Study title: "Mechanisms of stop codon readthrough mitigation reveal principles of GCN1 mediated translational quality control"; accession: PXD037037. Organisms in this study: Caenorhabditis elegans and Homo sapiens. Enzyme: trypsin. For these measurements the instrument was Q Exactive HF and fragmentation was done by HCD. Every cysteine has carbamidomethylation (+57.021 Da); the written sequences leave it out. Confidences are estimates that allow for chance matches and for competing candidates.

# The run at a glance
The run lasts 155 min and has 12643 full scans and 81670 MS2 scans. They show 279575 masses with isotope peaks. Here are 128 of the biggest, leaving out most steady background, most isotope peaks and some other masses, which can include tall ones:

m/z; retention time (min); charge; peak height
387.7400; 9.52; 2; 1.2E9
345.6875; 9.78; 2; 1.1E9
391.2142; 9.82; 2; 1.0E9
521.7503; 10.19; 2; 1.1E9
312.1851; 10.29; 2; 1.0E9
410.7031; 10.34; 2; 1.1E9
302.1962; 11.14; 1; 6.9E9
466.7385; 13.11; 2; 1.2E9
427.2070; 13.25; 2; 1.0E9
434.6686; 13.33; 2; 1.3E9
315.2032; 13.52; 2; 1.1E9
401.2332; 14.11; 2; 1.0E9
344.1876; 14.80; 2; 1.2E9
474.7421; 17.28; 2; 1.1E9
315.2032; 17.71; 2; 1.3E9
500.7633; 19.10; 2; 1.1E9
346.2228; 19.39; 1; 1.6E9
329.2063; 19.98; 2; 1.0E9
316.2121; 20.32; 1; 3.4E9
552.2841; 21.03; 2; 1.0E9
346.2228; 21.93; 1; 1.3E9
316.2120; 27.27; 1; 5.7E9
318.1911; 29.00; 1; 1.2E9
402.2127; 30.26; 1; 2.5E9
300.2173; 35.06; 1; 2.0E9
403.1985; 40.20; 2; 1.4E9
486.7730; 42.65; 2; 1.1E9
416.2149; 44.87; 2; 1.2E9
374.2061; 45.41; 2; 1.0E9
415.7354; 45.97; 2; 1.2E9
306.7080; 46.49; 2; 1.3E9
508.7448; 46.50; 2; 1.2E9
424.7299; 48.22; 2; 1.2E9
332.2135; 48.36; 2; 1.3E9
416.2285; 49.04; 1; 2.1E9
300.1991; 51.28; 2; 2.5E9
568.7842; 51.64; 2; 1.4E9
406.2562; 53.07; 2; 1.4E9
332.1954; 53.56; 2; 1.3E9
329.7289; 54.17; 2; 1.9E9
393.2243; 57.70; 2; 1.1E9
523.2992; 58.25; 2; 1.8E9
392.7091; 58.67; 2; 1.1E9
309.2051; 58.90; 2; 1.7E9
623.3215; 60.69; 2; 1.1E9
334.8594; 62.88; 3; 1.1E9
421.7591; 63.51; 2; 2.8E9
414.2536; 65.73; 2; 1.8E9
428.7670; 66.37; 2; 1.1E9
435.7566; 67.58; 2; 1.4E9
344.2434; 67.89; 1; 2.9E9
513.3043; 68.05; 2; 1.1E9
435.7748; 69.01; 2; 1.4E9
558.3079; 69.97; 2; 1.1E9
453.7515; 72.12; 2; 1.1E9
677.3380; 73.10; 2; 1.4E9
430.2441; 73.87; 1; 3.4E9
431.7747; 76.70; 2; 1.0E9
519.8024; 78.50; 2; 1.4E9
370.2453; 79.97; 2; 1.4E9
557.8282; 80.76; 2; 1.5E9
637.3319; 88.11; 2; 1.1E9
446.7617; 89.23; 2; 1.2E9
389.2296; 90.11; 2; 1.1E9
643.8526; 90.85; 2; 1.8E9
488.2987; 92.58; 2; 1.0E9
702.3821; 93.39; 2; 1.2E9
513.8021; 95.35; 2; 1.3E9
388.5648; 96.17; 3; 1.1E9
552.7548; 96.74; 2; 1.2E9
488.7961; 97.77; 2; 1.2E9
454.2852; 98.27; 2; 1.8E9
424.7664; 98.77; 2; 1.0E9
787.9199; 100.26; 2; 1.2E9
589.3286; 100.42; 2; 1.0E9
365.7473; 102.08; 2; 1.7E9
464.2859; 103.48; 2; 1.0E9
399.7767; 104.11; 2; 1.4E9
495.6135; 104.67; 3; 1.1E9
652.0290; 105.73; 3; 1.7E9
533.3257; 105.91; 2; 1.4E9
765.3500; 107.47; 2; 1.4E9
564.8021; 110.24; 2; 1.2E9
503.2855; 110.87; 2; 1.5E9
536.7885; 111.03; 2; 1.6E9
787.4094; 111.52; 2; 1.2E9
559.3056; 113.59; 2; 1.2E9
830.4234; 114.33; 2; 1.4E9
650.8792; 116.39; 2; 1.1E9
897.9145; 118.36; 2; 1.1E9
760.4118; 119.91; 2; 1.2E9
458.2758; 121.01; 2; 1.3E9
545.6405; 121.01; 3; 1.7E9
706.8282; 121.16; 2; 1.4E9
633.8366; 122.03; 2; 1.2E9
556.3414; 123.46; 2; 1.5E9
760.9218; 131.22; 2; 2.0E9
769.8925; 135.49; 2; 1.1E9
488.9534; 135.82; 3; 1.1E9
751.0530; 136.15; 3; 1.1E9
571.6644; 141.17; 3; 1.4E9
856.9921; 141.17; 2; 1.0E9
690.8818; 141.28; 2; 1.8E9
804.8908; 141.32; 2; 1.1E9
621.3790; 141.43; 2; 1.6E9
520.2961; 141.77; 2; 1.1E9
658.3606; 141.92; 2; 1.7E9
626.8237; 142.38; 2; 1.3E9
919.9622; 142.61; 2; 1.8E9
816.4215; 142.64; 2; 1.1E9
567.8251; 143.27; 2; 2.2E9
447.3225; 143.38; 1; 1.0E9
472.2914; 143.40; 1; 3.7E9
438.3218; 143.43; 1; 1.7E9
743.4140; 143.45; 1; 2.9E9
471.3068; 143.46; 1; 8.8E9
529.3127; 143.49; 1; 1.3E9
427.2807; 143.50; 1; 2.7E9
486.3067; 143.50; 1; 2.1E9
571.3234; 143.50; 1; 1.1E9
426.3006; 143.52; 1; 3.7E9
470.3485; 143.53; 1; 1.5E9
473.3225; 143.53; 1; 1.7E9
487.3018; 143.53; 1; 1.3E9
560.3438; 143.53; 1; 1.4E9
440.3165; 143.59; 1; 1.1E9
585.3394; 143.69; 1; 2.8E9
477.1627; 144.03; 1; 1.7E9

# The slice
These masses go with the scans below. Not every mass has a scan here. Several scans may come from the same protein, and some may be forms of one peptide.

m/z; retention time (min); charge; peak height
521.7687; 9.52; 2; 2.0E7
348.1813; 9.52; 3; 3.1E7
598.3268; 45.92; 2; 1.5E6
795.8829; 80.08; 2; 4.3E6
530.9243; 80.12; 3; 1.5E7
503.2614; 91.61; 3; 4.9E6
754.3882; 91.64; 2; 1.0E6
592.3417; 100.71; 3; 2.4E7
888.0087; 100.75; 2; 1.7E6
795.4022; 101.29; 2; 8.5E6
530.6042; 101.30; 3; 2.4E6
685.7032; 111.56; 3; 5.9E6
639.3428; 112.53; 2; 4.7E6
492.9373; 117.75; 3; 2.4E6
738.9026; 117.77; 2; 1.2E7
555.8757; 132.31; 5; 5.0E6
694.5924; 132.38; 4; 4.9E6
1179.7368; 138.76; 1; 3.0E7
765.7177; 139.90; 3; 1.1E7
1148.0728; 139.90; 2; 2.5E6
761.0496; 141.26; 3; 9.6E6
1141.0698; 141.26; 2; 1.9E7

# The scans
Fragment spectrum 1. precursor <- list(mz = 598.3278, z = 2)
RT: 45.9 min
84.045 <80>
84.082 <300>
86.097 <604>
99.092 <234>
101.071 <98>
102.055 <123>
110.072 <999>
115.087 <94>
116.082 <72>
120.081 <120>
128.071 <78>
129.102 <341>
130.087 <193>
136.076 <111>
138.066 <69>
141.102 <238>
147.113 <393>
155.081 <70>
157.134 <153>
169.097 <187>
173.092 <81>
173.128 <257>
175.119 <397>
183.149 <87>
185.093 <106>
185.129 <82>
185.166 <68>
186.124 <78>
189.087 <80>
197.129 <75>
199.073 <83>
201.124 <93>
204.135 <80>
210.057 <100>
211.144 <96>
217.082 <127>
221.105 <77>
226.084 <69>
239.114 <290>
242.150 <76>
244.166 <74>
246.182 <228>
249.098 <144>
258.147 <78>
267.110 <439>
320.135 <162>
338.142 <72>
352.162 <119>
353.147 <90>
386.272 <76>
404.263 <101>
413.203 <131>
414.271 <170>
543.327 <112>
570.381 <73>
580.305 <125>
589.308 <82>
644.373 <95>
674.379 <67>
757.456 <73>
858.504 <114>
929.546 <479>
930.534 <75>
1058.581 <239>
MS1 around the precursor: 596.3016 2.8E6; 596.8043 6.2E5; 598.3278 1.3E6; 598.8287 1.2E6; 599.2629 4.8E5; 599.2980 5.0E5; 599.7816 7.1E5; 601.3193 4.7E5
Fragment annotation:
175.119 y1
543.327 y5
644.373 y6
757.456 y7
858.504 y8
929.546 y9
1058.581 y10
267.110 b2
338.142 b3
249.098 b2-18
320.135 b3-18
239.114 a2
155.081 AT-18 internal
157.134 AI-28 internal
173.092 AT internal
185.093 PS internal
185.129 AI internal
84.045 E-18 immonium
86.097 L/I immonium
102.055 E immonium
110.072 H immonium
Best hit: HEATITPSAIR (confidence 0.99)
Source protein: Large ribosomal subunit protein mL38 (mrpl-38, Q9BL86)

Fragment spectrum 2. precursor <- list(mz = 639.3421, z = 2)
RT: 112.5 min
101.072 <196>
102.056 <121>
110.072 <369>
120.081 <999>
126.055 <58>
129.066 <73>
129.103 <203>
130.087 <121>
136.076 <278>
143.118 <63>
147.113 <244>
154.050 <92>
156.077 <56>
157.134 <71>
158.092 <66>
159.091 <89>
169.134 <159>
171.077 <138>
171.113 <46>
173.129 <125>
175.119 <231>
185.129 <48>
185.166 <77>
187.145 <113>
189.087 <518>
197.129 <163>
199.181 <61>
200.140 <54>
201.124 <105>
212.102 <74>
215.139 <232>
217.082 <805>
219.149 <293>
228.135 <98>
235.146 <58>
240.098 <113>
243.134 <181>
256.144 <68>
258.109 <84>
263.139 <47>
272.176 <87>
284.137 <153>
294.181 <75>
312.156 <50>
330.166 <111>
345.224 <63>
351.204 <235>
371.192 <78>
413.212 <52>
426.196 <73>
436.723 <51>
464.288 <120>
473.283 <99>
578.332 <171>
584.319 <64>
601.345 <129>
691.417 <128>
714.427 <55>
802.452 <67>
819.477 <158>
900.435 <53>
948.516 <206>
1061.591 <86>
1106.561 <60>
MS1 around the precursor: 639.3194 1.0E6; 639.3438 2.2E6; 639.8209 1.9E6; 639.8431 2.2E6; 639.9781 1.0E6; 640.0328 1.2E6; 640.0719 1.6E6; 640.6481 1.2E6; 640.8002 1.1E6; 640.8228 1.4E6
Fragment annotation:
147.113 y1
294.181 y2
351.204 y3
464.288 y4
578.332 y5
691.417 y6
819.477 y7
948.516 y8
1061.591 y9
217.082 b2
330.166 b3
129.103 y1-18
130.087 y1-17
802.452 y7-17
312.156 b3-18
189.087 a2
143.118 IG-28 internal
171.113 IG internal
200.140 IN-28 internal
215.139 EI-28 internal
228.135 IN internal
240.098 EQ-18 internal
243.134 EI internal
258.109 EQ internal
371.192 IEQ internal
101.072 Q immonium
102.056 E immonium
120.081 F immonium
Best hit: SEIEQINIGFK (confidence 0.99)
Source protein: Large ribosomal subunit protein mL38 (mrpl-38, Q9BL86)

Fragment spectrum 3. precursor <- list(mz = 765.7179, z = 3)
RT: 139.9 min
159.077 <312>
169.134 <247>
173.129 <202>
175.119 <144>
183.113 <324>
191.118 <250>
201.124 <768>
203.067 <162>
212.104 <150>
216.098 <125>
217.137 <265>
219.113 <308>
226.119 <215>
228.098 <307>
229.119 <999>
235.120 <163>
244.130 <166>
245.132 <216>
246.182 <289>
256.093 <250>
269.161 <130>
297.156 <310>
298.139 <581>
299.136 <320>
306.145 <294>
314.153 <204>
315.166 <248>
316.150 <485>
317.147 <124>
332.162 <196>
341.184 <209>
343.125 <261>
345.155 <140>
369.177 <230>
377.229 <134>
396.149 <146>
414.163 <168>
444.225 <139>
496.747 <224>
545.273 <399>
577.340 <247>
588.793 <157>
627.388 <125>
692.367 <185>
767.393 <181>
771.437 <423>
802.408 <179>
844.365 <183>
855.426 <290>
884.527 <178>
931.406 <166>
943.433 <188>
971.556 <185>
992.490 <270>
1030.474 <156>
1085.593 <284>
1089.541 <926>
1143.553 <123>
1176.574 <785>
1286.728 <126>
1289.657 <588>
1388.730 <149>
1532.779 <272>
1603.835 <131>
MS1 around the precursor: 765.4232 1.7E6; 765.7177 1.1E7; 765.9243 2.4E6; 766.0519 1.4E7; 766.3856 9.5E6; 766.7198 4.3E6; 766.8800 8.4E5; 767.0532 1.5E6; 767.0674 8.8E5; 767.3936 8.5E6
Fragment annotation:
246.182 y2
577.340 y5
692.367 y6
855.426 y7
992.490 y8
496.747 y8(2+)
1089.541 y9
545.273 y9(2+)
1176.574 y10
588.793 y10(2+)
1289.657 y11
1388.730 y12
1532.779 y14
802.408 y15(2+)
229.119 b2
316.150 b3
298.139 b3-18
369.177 b4-18
201.124 a2
159.077 SA internal
191.118 AF-28 internal
203.067 DS internal
216.098 AGS internal
217.137 LM-28 internal
219.113 AF internal
226.119 GSV-18 internal
235.120 PH internal
244.130 GSV internal
245.132 LM internal
306.145 SAF internal
314.153 SLM-18 internal
315.166 AGSV internal
317.147 SASA internal
332.162 SLM internal
Best hit: LDSASAFAGSVISPHYDSLMVK (confidence 0.99)
Source protein: Pyruvate carboxylase 1 (pyc-1, O17732)

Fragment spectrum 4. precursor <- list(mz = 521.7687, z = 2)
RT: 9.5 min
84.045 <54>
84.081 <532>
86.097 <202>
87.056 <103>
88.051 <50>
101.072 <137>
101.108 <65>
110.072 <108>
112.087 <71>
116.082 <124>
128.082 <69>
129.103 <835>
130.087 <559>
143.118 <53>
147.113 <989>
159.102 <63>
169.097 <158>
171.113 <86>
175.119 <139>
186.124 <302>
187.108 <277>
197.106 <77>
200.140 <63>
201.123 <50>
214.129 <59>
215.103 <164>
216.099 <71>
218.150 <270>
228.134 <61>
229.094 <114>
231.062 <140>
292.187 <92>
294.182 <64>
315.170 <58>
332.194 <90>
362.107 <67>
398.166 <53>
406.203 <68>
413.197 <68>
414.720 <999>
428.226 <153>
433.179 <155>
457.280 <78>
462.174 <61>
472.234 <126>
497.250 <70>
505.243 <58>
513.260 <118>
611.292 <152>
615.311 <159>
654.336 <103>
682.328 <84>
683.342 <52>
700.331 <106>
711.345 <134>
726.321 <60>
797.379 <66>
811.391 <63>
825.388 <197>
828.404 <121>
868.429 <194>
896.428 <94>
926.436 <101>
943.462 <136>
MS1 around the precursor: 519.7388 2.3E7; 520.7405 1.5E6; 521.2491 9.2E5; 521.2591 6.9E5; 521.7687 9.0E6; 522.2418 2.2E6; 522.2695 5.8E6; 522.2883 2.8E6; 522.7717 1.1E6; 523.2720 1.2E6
Fragment annotation:
147.113 y1
218.150 y2
332.194 y3
615.311 y6
414.720 y8(2+)
943.462 y9
472.234 y9(2+)
215.103 b2
428.226 b4
711.345 b7
825.388 b8
413.197 b8(2+)
896.428 b9
129.103 y1-18
130.087 y1-17
200.140 y2-18
201.123 y2-17
315.170 y3-17
406.203 y8-17(2+)
926.436 y9-17
187.108 a2
868.429 a9
513.260 precursor-17(2+)
214.129 GR internal
398.166 PGEN internal
84.045 E-18 immonium
84.081 K-17 immonium
87.056 N immonium
101.108 K immonium
112.087 R-17 immonium
Best hit: VDGRPGENAK (confidence 0.99)
Source protein: Pyruvate carboxylase 1 (pyc-1, O17732)

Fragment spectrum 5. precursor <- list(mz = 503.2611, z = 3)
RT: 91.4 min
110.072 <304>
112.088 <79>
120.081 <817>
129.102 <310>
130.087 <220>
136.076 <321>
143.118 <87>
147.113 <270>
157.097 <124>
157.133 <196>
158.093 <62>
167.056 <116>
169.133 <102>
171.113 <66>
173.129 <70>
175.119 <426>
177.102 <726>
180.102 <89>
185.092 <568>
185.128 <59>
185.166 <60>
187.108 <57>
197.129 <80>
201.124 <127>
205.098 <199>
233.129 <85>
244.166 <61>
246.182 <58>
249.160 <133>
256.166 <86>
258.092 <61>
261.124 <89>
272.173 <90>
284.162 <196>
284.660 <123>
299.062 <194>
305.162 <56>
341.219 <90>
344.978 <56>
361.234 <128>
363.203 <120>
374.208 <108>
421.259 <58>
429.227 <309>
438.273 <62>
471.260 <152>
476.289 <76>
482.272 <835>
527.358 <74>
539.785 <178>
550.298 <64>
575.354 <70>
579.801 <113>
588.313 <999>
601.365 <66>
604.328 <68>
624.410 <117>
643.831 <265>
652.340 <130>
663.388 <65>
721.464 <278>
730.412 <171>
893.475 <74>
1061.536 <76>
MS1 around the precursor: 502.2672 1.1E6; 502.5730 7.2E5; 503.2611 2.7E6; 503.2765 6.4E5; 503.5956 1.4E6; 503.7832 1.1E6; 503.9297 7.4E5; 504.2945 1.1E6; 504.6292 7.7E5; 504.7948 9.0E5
Fragment annotation:
175.119 y1
421.259 y3
550.298 y4
663.388 y5
482.272 y8(2+)
539.785 y9(2+)
588.313 y10(2+)
652.340 y11(2+)
205.098 b2
158.093 y1-17
1061.536 y9-17
579.801 y10-17(2+)
643.831 y11-17(2+)
177.102 a2
305.162 a3
112.088 R-17 immonium
120.081 F immonium
Best hit: GFQPDSGRIEVFR (confidence 0.99)
Source protein: Pyruvate carboxylase 1 (pyc-1, O17732)

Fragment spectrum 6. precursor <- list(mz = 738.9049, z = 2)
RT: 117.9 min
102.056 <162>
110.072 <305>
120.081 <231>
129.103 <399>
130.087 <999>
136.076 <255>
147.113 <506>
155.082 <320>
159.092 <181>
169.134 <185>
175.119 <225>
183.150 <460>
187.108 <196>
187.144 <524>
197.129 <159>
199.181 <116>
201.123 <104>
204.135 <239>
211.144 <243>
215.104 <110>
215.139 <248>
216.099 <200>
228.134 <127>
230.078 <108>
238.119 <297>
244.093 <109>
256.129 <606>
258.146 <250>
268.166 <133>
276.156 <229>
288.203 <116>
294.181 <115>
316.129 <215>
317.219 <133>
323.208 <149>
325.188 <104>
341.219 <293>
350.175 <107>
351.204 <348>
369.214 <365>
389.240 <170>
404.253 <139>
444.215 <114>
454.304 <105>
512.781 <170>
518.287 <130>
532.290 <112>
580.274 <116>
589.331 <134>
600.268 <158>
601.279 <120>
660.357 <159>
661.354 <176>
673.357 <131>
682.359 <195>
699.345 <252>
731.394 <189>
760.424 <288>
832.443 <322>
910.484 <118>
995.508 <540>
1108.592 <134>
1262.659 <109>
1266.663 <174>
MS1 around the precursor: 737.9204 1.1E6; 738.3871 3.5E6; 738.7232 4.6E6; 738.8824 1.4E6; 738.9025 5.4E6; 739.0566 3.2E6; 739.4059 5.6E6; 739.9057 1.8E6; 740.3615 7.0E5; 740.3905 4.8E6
Fragment annotation:
147.113 y1
276.156 y2
389.240 y3
518.287 y4
660.357 y6
731.394 y7
832.443 y8
995.508 y9
1108.592 y10
1266.663 y12
682.359 y13(2+)
211.144 b2
268.166 b3
369.214 b4
129.103 y1-18
130.087 y1-17
258.146 y2-18
673.357 y13-18(2+)
351.204 b4-18
183.150 a2
341.219 a4
155.082 PG internal
187.144 TI-28 internal
197.129 TI-18 internal
215.139 TI internal
238.119 PGT-18 internal
256.129 PGT internal
102.056 E immonium
136.076 Y immonium
Best hit: LPGTIYTAAAEIEK (confidence 0.99)
Source protein: Hydroxysteroid dehydrogenase-like protein 2 (dhs-18, Q18639)

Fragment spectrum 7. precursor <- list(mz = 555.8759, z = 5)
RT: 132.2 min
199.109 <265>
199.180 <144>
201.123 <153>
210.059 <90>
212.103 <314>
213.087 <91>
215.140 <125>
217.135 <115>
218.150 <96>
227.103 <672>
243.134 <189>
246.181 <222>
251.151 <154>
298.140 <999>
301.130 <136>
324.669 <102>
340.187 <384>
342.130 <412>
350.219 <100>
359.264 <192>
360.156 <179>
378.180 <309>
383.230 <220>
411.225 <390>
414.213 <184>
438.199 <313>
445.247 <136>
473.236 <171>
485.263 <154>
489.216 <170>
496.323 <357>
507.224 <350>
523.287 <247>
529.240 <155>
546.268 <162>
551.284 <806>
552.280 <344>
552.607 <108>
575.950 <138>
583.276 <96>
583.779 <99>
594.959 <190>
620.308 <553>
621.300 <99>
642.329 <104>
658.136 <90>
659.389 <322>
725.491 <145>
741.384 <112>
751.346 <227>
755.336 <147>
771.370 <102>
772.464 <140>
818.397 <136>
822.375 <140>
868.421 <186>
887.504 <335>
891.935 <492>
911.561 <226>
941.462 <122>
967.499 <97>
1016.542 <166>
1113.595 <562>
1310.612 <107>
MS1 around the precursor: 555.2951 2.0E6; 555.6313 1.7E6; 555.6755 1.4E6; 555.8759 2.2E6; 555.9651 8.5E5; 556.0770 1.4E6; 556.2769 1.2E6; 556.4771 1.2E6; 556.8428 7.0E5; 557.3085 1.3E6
Fragment annotation:
218.150 y2
378.180 y3
507.224 y4
620.308 y5
751.346 y6
822.375 y7
360.156 b3
473.236 b4
552.280 b15(3+)
575.950 b16(3+)
891.935 b17(2+)
594.959 b17(3+)
941.462 b18(2+)
201.123 y2-17
489.216 y4-18
217.135 a2
445.247 a4
350.219 IHV internal
Best hit: FPDIPIHVHTHDTSGAGVAAMLECAK picked at isotope +1 (confidence 0.90)
Source protein: Pyruvate carboxylase 1 (pyc-1, O17732)

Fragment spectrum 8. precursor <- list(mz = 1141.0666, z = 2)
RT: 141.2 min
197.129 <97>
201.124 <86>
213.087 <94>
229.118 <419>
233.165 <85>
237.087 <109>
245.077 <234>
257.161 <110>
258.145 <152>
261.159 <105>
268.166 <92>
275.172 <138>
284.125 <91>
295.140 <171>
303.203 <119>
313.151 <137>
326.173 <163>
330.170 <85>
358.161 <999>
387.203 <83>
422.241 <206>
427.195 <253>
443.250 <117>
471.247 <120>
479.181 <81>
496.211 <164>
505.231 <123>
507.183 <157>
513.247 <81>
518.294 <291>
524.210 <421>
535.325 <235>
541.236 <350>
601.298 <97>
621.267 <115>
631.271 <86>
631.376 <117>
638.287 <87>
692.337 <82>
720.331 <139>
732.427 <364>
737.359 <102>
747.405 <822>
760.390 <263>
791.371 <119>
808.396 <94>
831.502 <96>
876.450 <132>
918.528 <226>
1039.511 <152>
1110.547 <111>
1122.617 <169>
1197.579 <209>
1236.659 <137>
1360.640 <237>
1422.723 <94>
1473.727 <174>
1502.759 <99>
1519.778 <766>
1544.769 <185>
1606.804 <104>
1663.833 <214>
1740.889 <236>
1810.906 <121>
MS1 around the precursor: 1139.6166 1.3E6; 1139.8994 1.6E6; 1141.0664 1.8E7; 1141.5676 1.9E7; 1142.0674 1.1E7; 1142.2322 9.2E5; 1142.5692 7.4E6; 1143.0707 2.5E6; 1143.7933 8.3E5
Fragment annotation:
303.203 y3
518.294 y5
631.376 y6
732.427 y7
831.502 y8
918.528 y9
1122.617 y11
1236.659 y12
1422.723 y14
1519.778 y15
760.390 y15(2+)
1606.804 y16
1663.833 y17
1810.906 y18
229.118 b2
358.161 b3
471.247 b4
1502.759 y15-17
201.124 a2
330.170 a3
443.250 a4
233.165 IF-28 internal
245.077 DE internal
261.159 IF internal
284.125 PGE internal
505.231 DEIF internal
Best hit: IDEIFGSPGENGFSVTLSQGVK (confidence 0.90)
Source protein: Probable H/ACA ribonucleoprotein complex subunit 1-like protein (garr-1, Q9TYK1)

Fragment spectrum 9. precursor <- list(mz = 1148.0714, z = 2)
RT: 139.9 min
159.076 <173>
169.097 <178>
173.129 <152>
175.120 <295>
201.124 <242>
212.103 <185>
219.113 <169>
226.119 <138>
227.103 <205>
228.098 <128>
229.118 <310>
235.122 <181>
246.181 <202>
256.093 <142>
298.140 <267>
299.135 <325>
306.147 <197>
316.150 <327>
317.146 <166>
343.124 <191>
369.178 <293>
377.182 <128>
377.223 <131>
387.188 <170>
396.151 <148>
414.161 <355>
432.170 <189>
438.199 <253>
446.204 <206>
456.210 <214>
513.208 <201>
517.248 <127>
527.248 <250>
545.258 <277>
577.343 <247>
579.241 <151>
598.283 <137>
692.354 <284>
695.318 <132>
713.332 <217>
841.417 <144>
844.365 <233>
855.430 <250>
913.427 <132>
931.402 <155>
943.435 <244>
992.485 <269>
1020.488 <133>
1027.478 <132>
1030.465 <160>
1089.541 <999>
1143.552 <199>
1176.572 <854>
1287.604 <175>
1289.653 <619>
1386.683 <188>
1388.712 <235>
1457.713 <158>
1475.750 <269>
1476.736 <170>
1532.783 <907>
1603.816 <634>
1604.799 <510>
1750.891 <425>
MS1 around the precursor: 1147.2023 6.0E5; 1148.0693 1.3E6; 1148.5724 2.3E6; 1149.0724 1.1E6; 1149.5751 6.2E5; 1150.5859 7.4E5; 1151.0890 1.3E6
Same neutral mass as scan 3, in a different charge state and at about the same time. Shared peaks include scan 3's y5, y7, y8, y9, y10, y11, y12 and y14.
Fragment annotation:
246.181 y2
377.223 y3
577.343 y5
855.430 y7
992.485 y8
1089.541 y9
1176.572 y10
1289.653 y11
1388.712 y12
1475.750 y13
1532.783 y14
1603.816 y15
1750.891 y16
229.118 b2
316.150 b3
387.188 b4
545.258 b6
298.140 b3-18
369.178 b4-18
456.210 b5-18
527.248 b6-18
201.124 a2
159.076 SA internal
219.113 AF internal
306.147 SAF internal
317.146 SASA internal
377.182 ASAF internal
513.208 PHYD internal
Best hit: LDSASAFAGSVISPHYDSLMVK (confidence 0.99)
Source protein: Pyruvate carboxylase 1 (pyc-1, O17732)

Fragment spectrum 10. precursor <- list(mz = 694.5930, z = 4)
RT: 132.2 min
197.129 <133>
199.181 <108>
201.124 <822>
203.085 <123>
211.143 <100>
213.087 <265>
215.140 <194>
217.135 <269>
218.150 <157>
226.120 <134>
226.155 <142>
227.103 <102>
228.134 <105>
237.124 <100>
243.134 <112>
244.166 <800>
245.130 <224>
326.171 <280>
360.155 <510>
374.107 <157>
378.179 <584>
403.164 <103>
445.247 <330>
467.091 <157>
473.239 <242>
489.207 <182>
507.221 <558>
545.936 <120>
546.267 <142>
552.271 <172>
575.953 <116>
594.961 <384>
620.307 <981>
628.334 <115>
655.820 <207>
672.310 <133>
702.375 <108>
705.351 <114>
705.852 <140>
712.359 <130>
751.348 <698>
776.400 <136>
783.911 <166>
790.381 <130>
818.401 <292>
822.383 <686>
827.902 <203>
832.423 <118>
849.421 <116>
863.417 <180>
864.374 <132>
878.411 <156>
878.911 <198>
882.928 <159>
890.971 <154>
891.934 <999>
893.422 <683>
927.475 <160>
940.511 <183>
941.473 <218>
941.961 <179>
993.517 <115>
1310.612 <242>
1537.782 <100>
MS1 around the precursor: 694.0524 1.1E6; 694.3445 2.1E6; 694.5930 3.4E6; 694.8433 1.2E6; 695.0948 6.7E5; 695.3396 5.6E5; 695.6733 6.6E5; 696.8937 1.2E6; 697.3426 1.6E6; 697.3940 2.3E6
Fragment annotation:
218.150 y2
378.179 y3
507.221 y4
620.307 y5
751.348 y6
822.383 y7
893.422 y8
245.130 b2
360.155 b3
473.239 b4
705.351 b12(2+)
827.902 b15(2+)
552.271 b15(3+)
863.417 b16(2+)
575.953 b16(3+)
891.934 b17(2+)
594.961 b17(3+)
941.473 b18(2+)
201.124 y2-17
489.207 y4-18
790.381 b14-18(2+)
882.928 b17-18(2+)
217.135 a2
445.247 a4
203.085 AM internal
211.143 IP internal
213.087 PD internal
215.140 LE-28 internal
228.134 AGV internal
243.134 LE internal
326.171 PDI internal
403.164 LEC internal
705.852 b12(2+) iso1
Best hit: FPDIPIHVHTHDTSGAGVAAMLECAK picked at isotope +1 (confidence 0.99)
Source protein: Pyruvate carboxylase 1 (pyc-1, O17732)

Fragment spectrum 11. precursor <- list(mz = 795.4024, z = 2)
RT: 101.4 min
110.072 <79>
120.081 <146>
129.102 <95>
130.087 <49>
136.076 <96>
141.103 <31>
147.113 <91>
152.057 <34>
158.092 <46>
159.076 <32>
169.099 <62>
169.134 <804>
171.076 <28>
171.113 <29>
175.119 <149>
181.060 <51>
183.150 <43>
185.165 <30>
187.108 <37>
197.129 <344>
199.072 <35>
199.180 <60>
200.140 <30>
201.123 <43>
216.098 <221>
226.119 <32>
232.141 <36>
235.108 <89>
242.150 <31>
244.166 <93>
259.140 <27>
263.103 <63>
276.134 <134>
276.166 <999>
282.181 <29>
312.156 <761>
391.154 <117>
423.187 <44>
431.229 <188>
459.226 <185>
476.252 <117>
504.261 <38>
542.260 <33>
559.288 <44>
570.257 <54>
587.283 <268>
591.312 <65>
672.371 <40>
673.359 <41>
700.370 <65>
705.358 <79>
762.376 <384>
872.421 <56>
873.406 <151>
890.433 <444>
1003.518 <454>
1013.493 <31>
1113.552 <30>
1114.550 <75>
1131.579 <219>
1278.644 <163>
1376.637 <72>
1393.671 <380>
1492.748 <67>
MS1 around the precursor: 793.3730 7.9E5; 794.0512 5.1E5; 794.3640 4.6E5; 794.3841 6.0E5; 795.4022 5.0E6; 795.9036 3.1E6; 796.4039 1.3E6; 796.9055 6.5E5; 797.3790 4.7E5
Fragment annotation:
175.119 y1
276.166 y2
591.312 y5
705.358 y6
762.376 y7
890.433 y8
1003.518 y9
1131.579 y10
1278.644 y11
1393.671 y12
1492.748 y13
197.129 b2
312.156 b3
459.226 b4
587.283 b5
700.370 b6
158.092 y1-17
259.140 y2-17
872.421 y8-18
873.406 y8-17
1114.550 y10-17
1376.637 y12-17
570.257 b5-17
169.134 a2
431.229 a4
559.288 a5
672.371 a6
201.123 SL internal
235.108 DF-28 internal
242.150 QI internal
263.103 DF internal
276.134 FQ internal
120.081 F immonium
Best hit: PVDFQIQGNSLDTR (confidence 0.99)
Source protein: Large ribosomal subunit protein mL38 (mrpl-38, Q9BL86)

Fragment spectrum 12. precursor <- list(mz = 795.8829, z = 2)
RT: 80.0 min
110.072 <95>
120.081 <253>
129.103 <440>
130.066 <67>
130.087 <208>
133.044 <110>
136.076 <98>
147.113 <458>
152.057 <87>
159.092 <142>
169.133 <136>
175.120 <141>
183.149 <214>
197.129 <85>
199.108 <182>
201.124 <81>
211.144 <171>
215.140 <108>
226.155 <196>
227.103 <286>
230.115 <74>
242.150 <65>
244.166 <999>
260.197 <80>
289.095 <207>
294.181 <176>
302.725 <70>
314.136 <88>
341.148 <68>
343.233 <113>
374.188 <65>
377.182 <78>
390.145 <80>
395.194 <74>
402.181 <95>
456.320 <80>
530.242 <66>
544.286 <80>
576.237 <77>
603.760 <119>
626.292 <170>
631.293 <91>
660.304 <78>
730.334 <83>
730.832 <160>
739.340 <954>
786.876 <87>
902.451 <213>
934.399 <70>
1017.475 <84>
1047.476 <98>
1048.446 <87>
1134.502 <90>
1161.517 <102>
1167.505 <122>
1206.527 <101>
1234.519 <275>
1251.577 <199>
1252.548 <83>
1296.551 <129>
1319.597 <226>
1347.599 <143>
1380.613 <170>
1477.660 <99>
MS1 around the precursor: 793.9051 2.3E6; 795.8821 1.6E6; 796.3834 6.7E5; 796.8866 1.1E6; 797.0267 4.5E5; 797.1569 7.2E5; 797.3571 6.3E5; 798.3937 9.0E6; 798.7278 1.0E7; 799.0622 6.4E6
Fragment annotation:
147.113 y1
244.166 y2
544.286 y4
902.451 y7
1017.475 y8
1251.577 y10
626.292 y10(2+)
1380.613 y11
1477.660 y12
739.340 y12(2+)
211.144 b2
1047.476 b9
1161.517 b10
1347.599 b11
129.103 y1-18
130.087 y1-17
226.155 y2-18
730.334 y12-18(2+)
730.832 y12-17(2+)
183.149 a2
1319.597 a11
786.876 precursor-18(2+)
199.108 PE-28 internal
227.103 PE internal
314.136 PES internal
120.081 F immonium
159.092 W immonium
Best hit: IPESFDSRDNWPK (confidence 0.99)
Source protein: Cathepsin B-like cysteine proteinase 6 (cpr-6, P43510)

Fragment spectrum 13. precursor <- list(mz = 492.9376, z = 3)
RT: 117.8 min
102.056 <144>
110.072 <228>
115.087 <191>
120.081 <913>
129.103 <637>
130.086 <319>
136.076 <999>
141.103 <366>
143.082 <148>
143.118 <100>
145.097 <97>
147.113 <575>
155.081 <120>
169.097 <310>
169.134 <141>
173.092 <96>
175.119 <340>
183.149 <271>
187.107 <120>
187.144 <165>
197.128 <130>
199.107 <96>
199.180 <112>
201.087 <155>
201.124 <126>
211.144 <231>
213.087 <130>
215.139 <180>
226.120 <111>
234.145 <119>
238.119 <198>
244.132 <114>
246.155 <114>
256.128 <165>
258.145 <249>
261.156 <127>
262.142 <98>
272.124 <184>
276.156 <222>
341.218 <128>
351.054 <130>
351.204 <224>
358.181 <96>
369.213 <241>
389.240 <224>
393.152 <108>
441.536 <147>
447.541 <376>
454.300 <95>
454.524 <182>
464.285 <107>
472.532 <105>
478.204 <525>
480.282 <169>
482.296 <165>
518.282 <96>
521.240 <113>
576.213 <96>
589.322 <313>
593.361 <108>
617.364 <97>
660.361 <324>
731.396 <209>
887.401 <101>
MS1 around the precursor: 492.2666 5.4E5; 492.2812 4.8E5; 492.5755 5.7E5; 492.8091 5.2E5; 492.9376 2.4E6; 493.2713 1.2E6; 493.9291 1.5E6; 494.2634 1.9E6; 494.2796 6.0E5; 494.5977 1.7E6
Same neutral mass as scan 6, at another charge and at about the same time. Shared peaks include scan 6's b2, b4, y1, y2, y3, y4, y6 and y7.
Fragment annotation:
147.113 y1
276.156 y2
389.240 y3
518.282 y4
589.322 y5
660.361 y6
731.396 y7
211.144 b2
369.213 b4
482.296 b5
129.103 y1-18
130.086 y1-17
258.145 y2-18
351.204 b4-18
464.285 b5-18
183.149 a2
341.218 a4
454.300 a5
226.120 TAA-18 internal
238.119 PGT-18 internal
244.132 TAA internal
256.128 PGT internal
272.124 AAE internal
102.056 E immonium
136.076 Y immonium
Best hit: LPGTIYTAAAEIEK (confidence 0.99)
Source protein: Hydroxysteroid dehydrogenase-like protein 2 (dhs-18, Q18639)

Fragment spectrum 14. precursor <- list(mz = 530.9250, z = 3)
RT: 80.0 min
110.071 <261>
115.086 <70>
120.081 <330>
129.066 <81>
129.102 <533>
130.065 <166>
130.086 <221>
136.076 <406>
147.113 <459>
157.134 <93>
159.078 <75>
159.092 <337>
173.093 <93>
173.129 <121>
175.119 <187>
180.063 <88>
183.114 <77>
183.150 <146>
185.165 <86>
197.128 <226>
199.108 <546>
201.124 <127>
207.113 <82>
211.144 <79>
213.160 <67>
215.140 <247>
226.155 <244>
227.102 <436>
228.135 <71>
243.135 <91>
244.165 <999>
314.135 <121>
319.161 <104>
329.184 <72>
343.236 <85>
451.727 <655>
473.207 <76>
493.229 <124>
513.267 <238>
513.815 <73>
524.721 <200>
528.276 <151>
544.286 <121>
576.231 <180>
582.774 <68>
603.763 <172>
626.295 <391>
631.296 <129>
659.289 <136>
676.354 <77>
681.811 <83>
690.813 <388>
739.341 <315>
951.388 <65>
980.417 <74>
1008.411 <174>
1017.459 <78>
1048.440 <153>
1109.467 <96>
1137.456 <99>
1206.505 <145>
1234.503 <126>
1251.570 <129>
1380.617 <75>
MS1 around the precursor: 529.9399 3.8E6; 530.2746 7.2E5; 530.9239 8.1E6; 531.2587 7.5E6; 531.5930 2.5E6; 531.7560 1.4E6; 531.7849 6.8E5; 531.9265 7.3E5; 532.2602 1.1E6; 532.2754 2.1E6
Same neutral mass as scan 12, in a different charge state and at about the same time. The peaks in common include that scan's y1, y2, y4, y8, y10, y10(2+), y11 and y12(2+).
Fragment annotation:
147.113 y1
244.165 y2
544.286 y4
451.727 y7(2+)
1017.459 y8
582.774 y9(2+)
1251.570 y10
626.295 y10(2+)
1380.617 y11
690.813 y11(2+)
739.341 y12(2+)
493.229 y12(3+)
211.144 b2
129.102 y1-18
130.086 y1-17
226.155 y2-18
207.113 y3-17(2+)
681.811 y11-18(2+)
183.150 a2
199.108 PE-28 internal
227.102 PE internal
314.135 PES internal
473.207 SRDN internal
576.231 PESFD internal
120.081 F immonium
159.092 W immonium
Best hit: IPESFDSRDNWPK (confidence 0.99)
Source protein: Cathepsin B-like cysteine proteinase 6 (cpr-6, P43510)

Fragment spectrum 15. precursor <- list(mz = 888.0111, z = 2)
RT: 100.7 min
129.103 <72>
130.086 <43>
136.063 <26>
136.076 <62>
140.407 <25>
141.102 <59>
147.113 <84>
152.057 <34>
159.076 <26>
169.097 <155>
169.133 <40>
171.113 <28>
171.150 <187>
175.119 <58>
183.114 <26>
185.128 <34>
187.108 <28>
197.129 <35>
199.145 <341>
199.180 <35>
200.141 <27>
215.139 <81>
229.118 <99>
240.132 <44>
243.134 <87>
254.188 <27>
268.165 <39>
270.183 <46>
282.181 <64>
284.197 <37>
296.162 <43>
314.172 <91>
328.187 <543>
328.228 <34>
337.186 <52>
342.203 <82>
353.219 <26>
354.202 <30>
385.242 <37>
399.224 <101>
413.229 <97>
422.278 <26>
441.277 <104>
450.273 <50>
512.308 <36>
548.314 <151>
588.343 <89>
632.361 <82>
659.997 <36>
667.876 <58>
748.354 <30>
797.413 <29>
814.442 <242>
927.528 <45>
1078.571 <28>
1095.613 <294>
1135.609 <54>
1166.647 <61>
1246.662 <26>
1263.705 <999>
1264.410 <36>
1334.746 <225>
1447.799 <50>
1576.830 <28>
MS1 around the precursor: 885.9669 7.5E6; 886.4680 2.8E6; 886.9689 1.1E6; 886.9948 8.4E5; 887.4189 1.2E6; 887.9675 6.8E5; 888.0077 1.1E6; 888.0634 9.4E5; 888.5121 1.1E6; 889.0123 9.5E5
Fragment annotation:
147.113 y1
588.343 y5
814.442 y7
927.528 y8
1095.613 y10
548.314 y10(2+)
1166.647 y11
1263.705 y12
632.361 y12(2+)
1334.746 y13
667.876 y13(2+)
199.145 b2
328.187 b3
441.277 b4
512.308 b5
129.103 y1-18
130.086 y1-17
797.413 y7-17
171.150 a2
141.102 AP-28 internal
169.097 AP internal
185.128 IA internal
215.139 EI-28 internal
229.118 VE internal
240.132 APA internal
243.134 EI internal
282.181 IAP internal
296.162 EIA-18 internal
314.172 EIA internal
337.186 APAP internal
342.203 VEI internal
353.219 IAPA internal
450.273 PAPAL internal
Best hit: VVEIAPAPALPEGVREK (confidence 0.99)
Source protein: Pyruvate carboxylase 1 (pyc-1, O17732)

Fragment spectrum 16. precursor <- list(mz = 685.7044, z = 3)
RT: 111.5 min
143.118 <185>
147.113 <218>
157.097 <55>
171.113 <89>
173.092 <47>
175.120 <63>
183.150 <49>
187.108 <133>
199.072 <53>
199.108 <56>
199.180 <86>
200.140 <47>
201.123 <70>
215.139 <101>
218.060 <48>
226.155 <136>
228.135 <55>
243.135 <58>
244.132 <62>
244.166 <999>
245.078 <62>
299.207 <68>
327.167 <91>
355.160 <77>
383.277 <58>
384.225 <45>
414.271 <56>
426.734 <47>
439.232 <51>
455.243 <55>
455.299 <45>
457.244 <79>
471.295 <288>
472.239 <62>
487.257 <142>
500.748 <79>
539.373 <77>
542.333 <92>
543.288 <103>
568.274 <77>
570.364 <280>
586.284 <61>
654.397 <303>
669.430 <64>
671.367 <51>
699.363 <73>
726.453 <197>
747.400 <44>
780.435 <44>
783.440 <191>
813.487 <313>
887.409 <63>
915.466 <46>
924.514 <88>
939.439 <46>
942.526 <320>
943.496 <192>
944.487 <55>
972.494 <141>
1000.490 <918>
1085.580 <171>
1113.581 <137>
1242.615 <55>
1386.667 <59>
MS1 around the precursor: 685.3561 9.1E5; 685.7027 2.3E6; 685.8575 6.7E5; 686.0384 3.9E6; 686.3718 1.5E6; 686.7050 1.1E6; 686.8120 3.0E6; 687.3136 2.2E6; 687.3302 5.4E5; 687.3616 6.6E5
Fragment annotation:
147.113 y1
244.166 y2
414.271 y4
471.295 y5
570.364 y6
669.430 y7
726.453 y8
813.487 y9
942.526 y10
383.277 b3
539.373 b5
654.397 b6
783.440 b7
472.239 b8(2+)
1000.490 b9
500.748 b9(2+)
1113.581 b10
1242.615 b11
1386.667 b13
226.155 y2-18
924.514 y10-18
199.180 a2
972.494 a9
1085.580 a10
143.118 GI-28 internal
157.097 GV internal
171.113 GI internal
215.139 IE-28 internal
218.060 CG internal
228.135 GGI internal
243.135 IE internal
245.078 DE internal
Best hit: ILRGVDECGIESGVVGGIPK (confidence 0.99)
Source protein: Cathepsin B-like cysteine proteinase 6 (cpr-6, P43510)

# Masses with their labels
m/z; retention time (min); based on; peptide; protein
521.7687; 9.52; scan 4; VDGRPGENAK; pyc-1
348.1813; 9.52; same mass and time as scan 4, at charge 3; VDGRPGENAK; pyc-1
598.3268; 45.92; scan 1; HEATITPSAIR; mrpl-38
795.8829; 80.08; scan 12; IPESFDSRDNWPK; cpr-6
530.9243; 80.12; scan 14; IPESFDSRDNWPK; cpr-6
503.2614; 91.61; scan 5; GFQPDSGRIEVFR; pyc-1
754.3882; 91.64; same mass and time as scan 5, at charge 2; GFQPDSGRIEVFR; pyc-1
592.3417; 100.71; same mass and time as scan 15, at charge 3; VVEIAPAPALPEGVREK; pyc-1
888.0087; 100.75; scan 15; VVEIAPAPALPEGVREK; pyc-1
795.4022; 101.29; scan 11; PVDFQIQGNSLDTR; mrpl-38
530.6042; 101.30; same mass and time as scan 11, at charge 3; PVDFQIQGNSLDTR; mrpl-38
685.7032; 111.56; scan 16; ILRGVDECGIESGVVGGIPK; cpr-6
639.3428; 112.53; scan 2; SEIEQINIGFK; mrpl-38
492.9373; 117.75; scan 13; LPGTIYTAAAEIEK; dhs-18
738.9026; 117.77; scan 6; LPGTIYTAAAEIEK; dhs-18
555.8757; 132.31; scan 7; FPDIPIHVHTHDTSGAGVAAMLECAK picked at isotope +1; pyc-1
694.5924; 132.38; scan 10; FPDIPIHVHTHDTSGAGVAAMLECAK picked at isotope +1; pyc-1
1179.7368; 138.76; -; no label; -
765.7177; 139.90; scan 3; LDSASAFAGSVISPHYDSLMVK; pyc-1
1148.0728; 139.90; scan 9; LDSASAFAGSVISPHYDSLMVK; pyc-1
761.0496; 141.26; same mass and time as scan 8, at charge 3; IDEIFGSPGENGFSVTLSQGVK; garr-1
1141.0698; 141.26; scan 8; IDEIFGSPGENGFSVTLSQGVK; garr-1

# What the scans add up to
- Scans 1, 2 and 11: 3 peptides of Large ribosomal subunit protein mL38 (mrpl-38, Q9BL86). These scans cover residues 83-93, 263-276 and 287-297 of its 413 residues.
- Scans 3, 4, 5, 7, 9, 10 and 15: 5 peptides of Pyruvate carboxylase 1 (pyc-1, O17732). These scans cover residues 269-285, 381-393, 402-423, 759-784 and 970-979 of its 1175 residues.
- Scans 12, 14 and 16: 2 peptides of Cathepsin B-like cysteine proteinase 6 (cpr-6, P43510). These scans cover residues 105-117 and 339-358 of its 379 residues.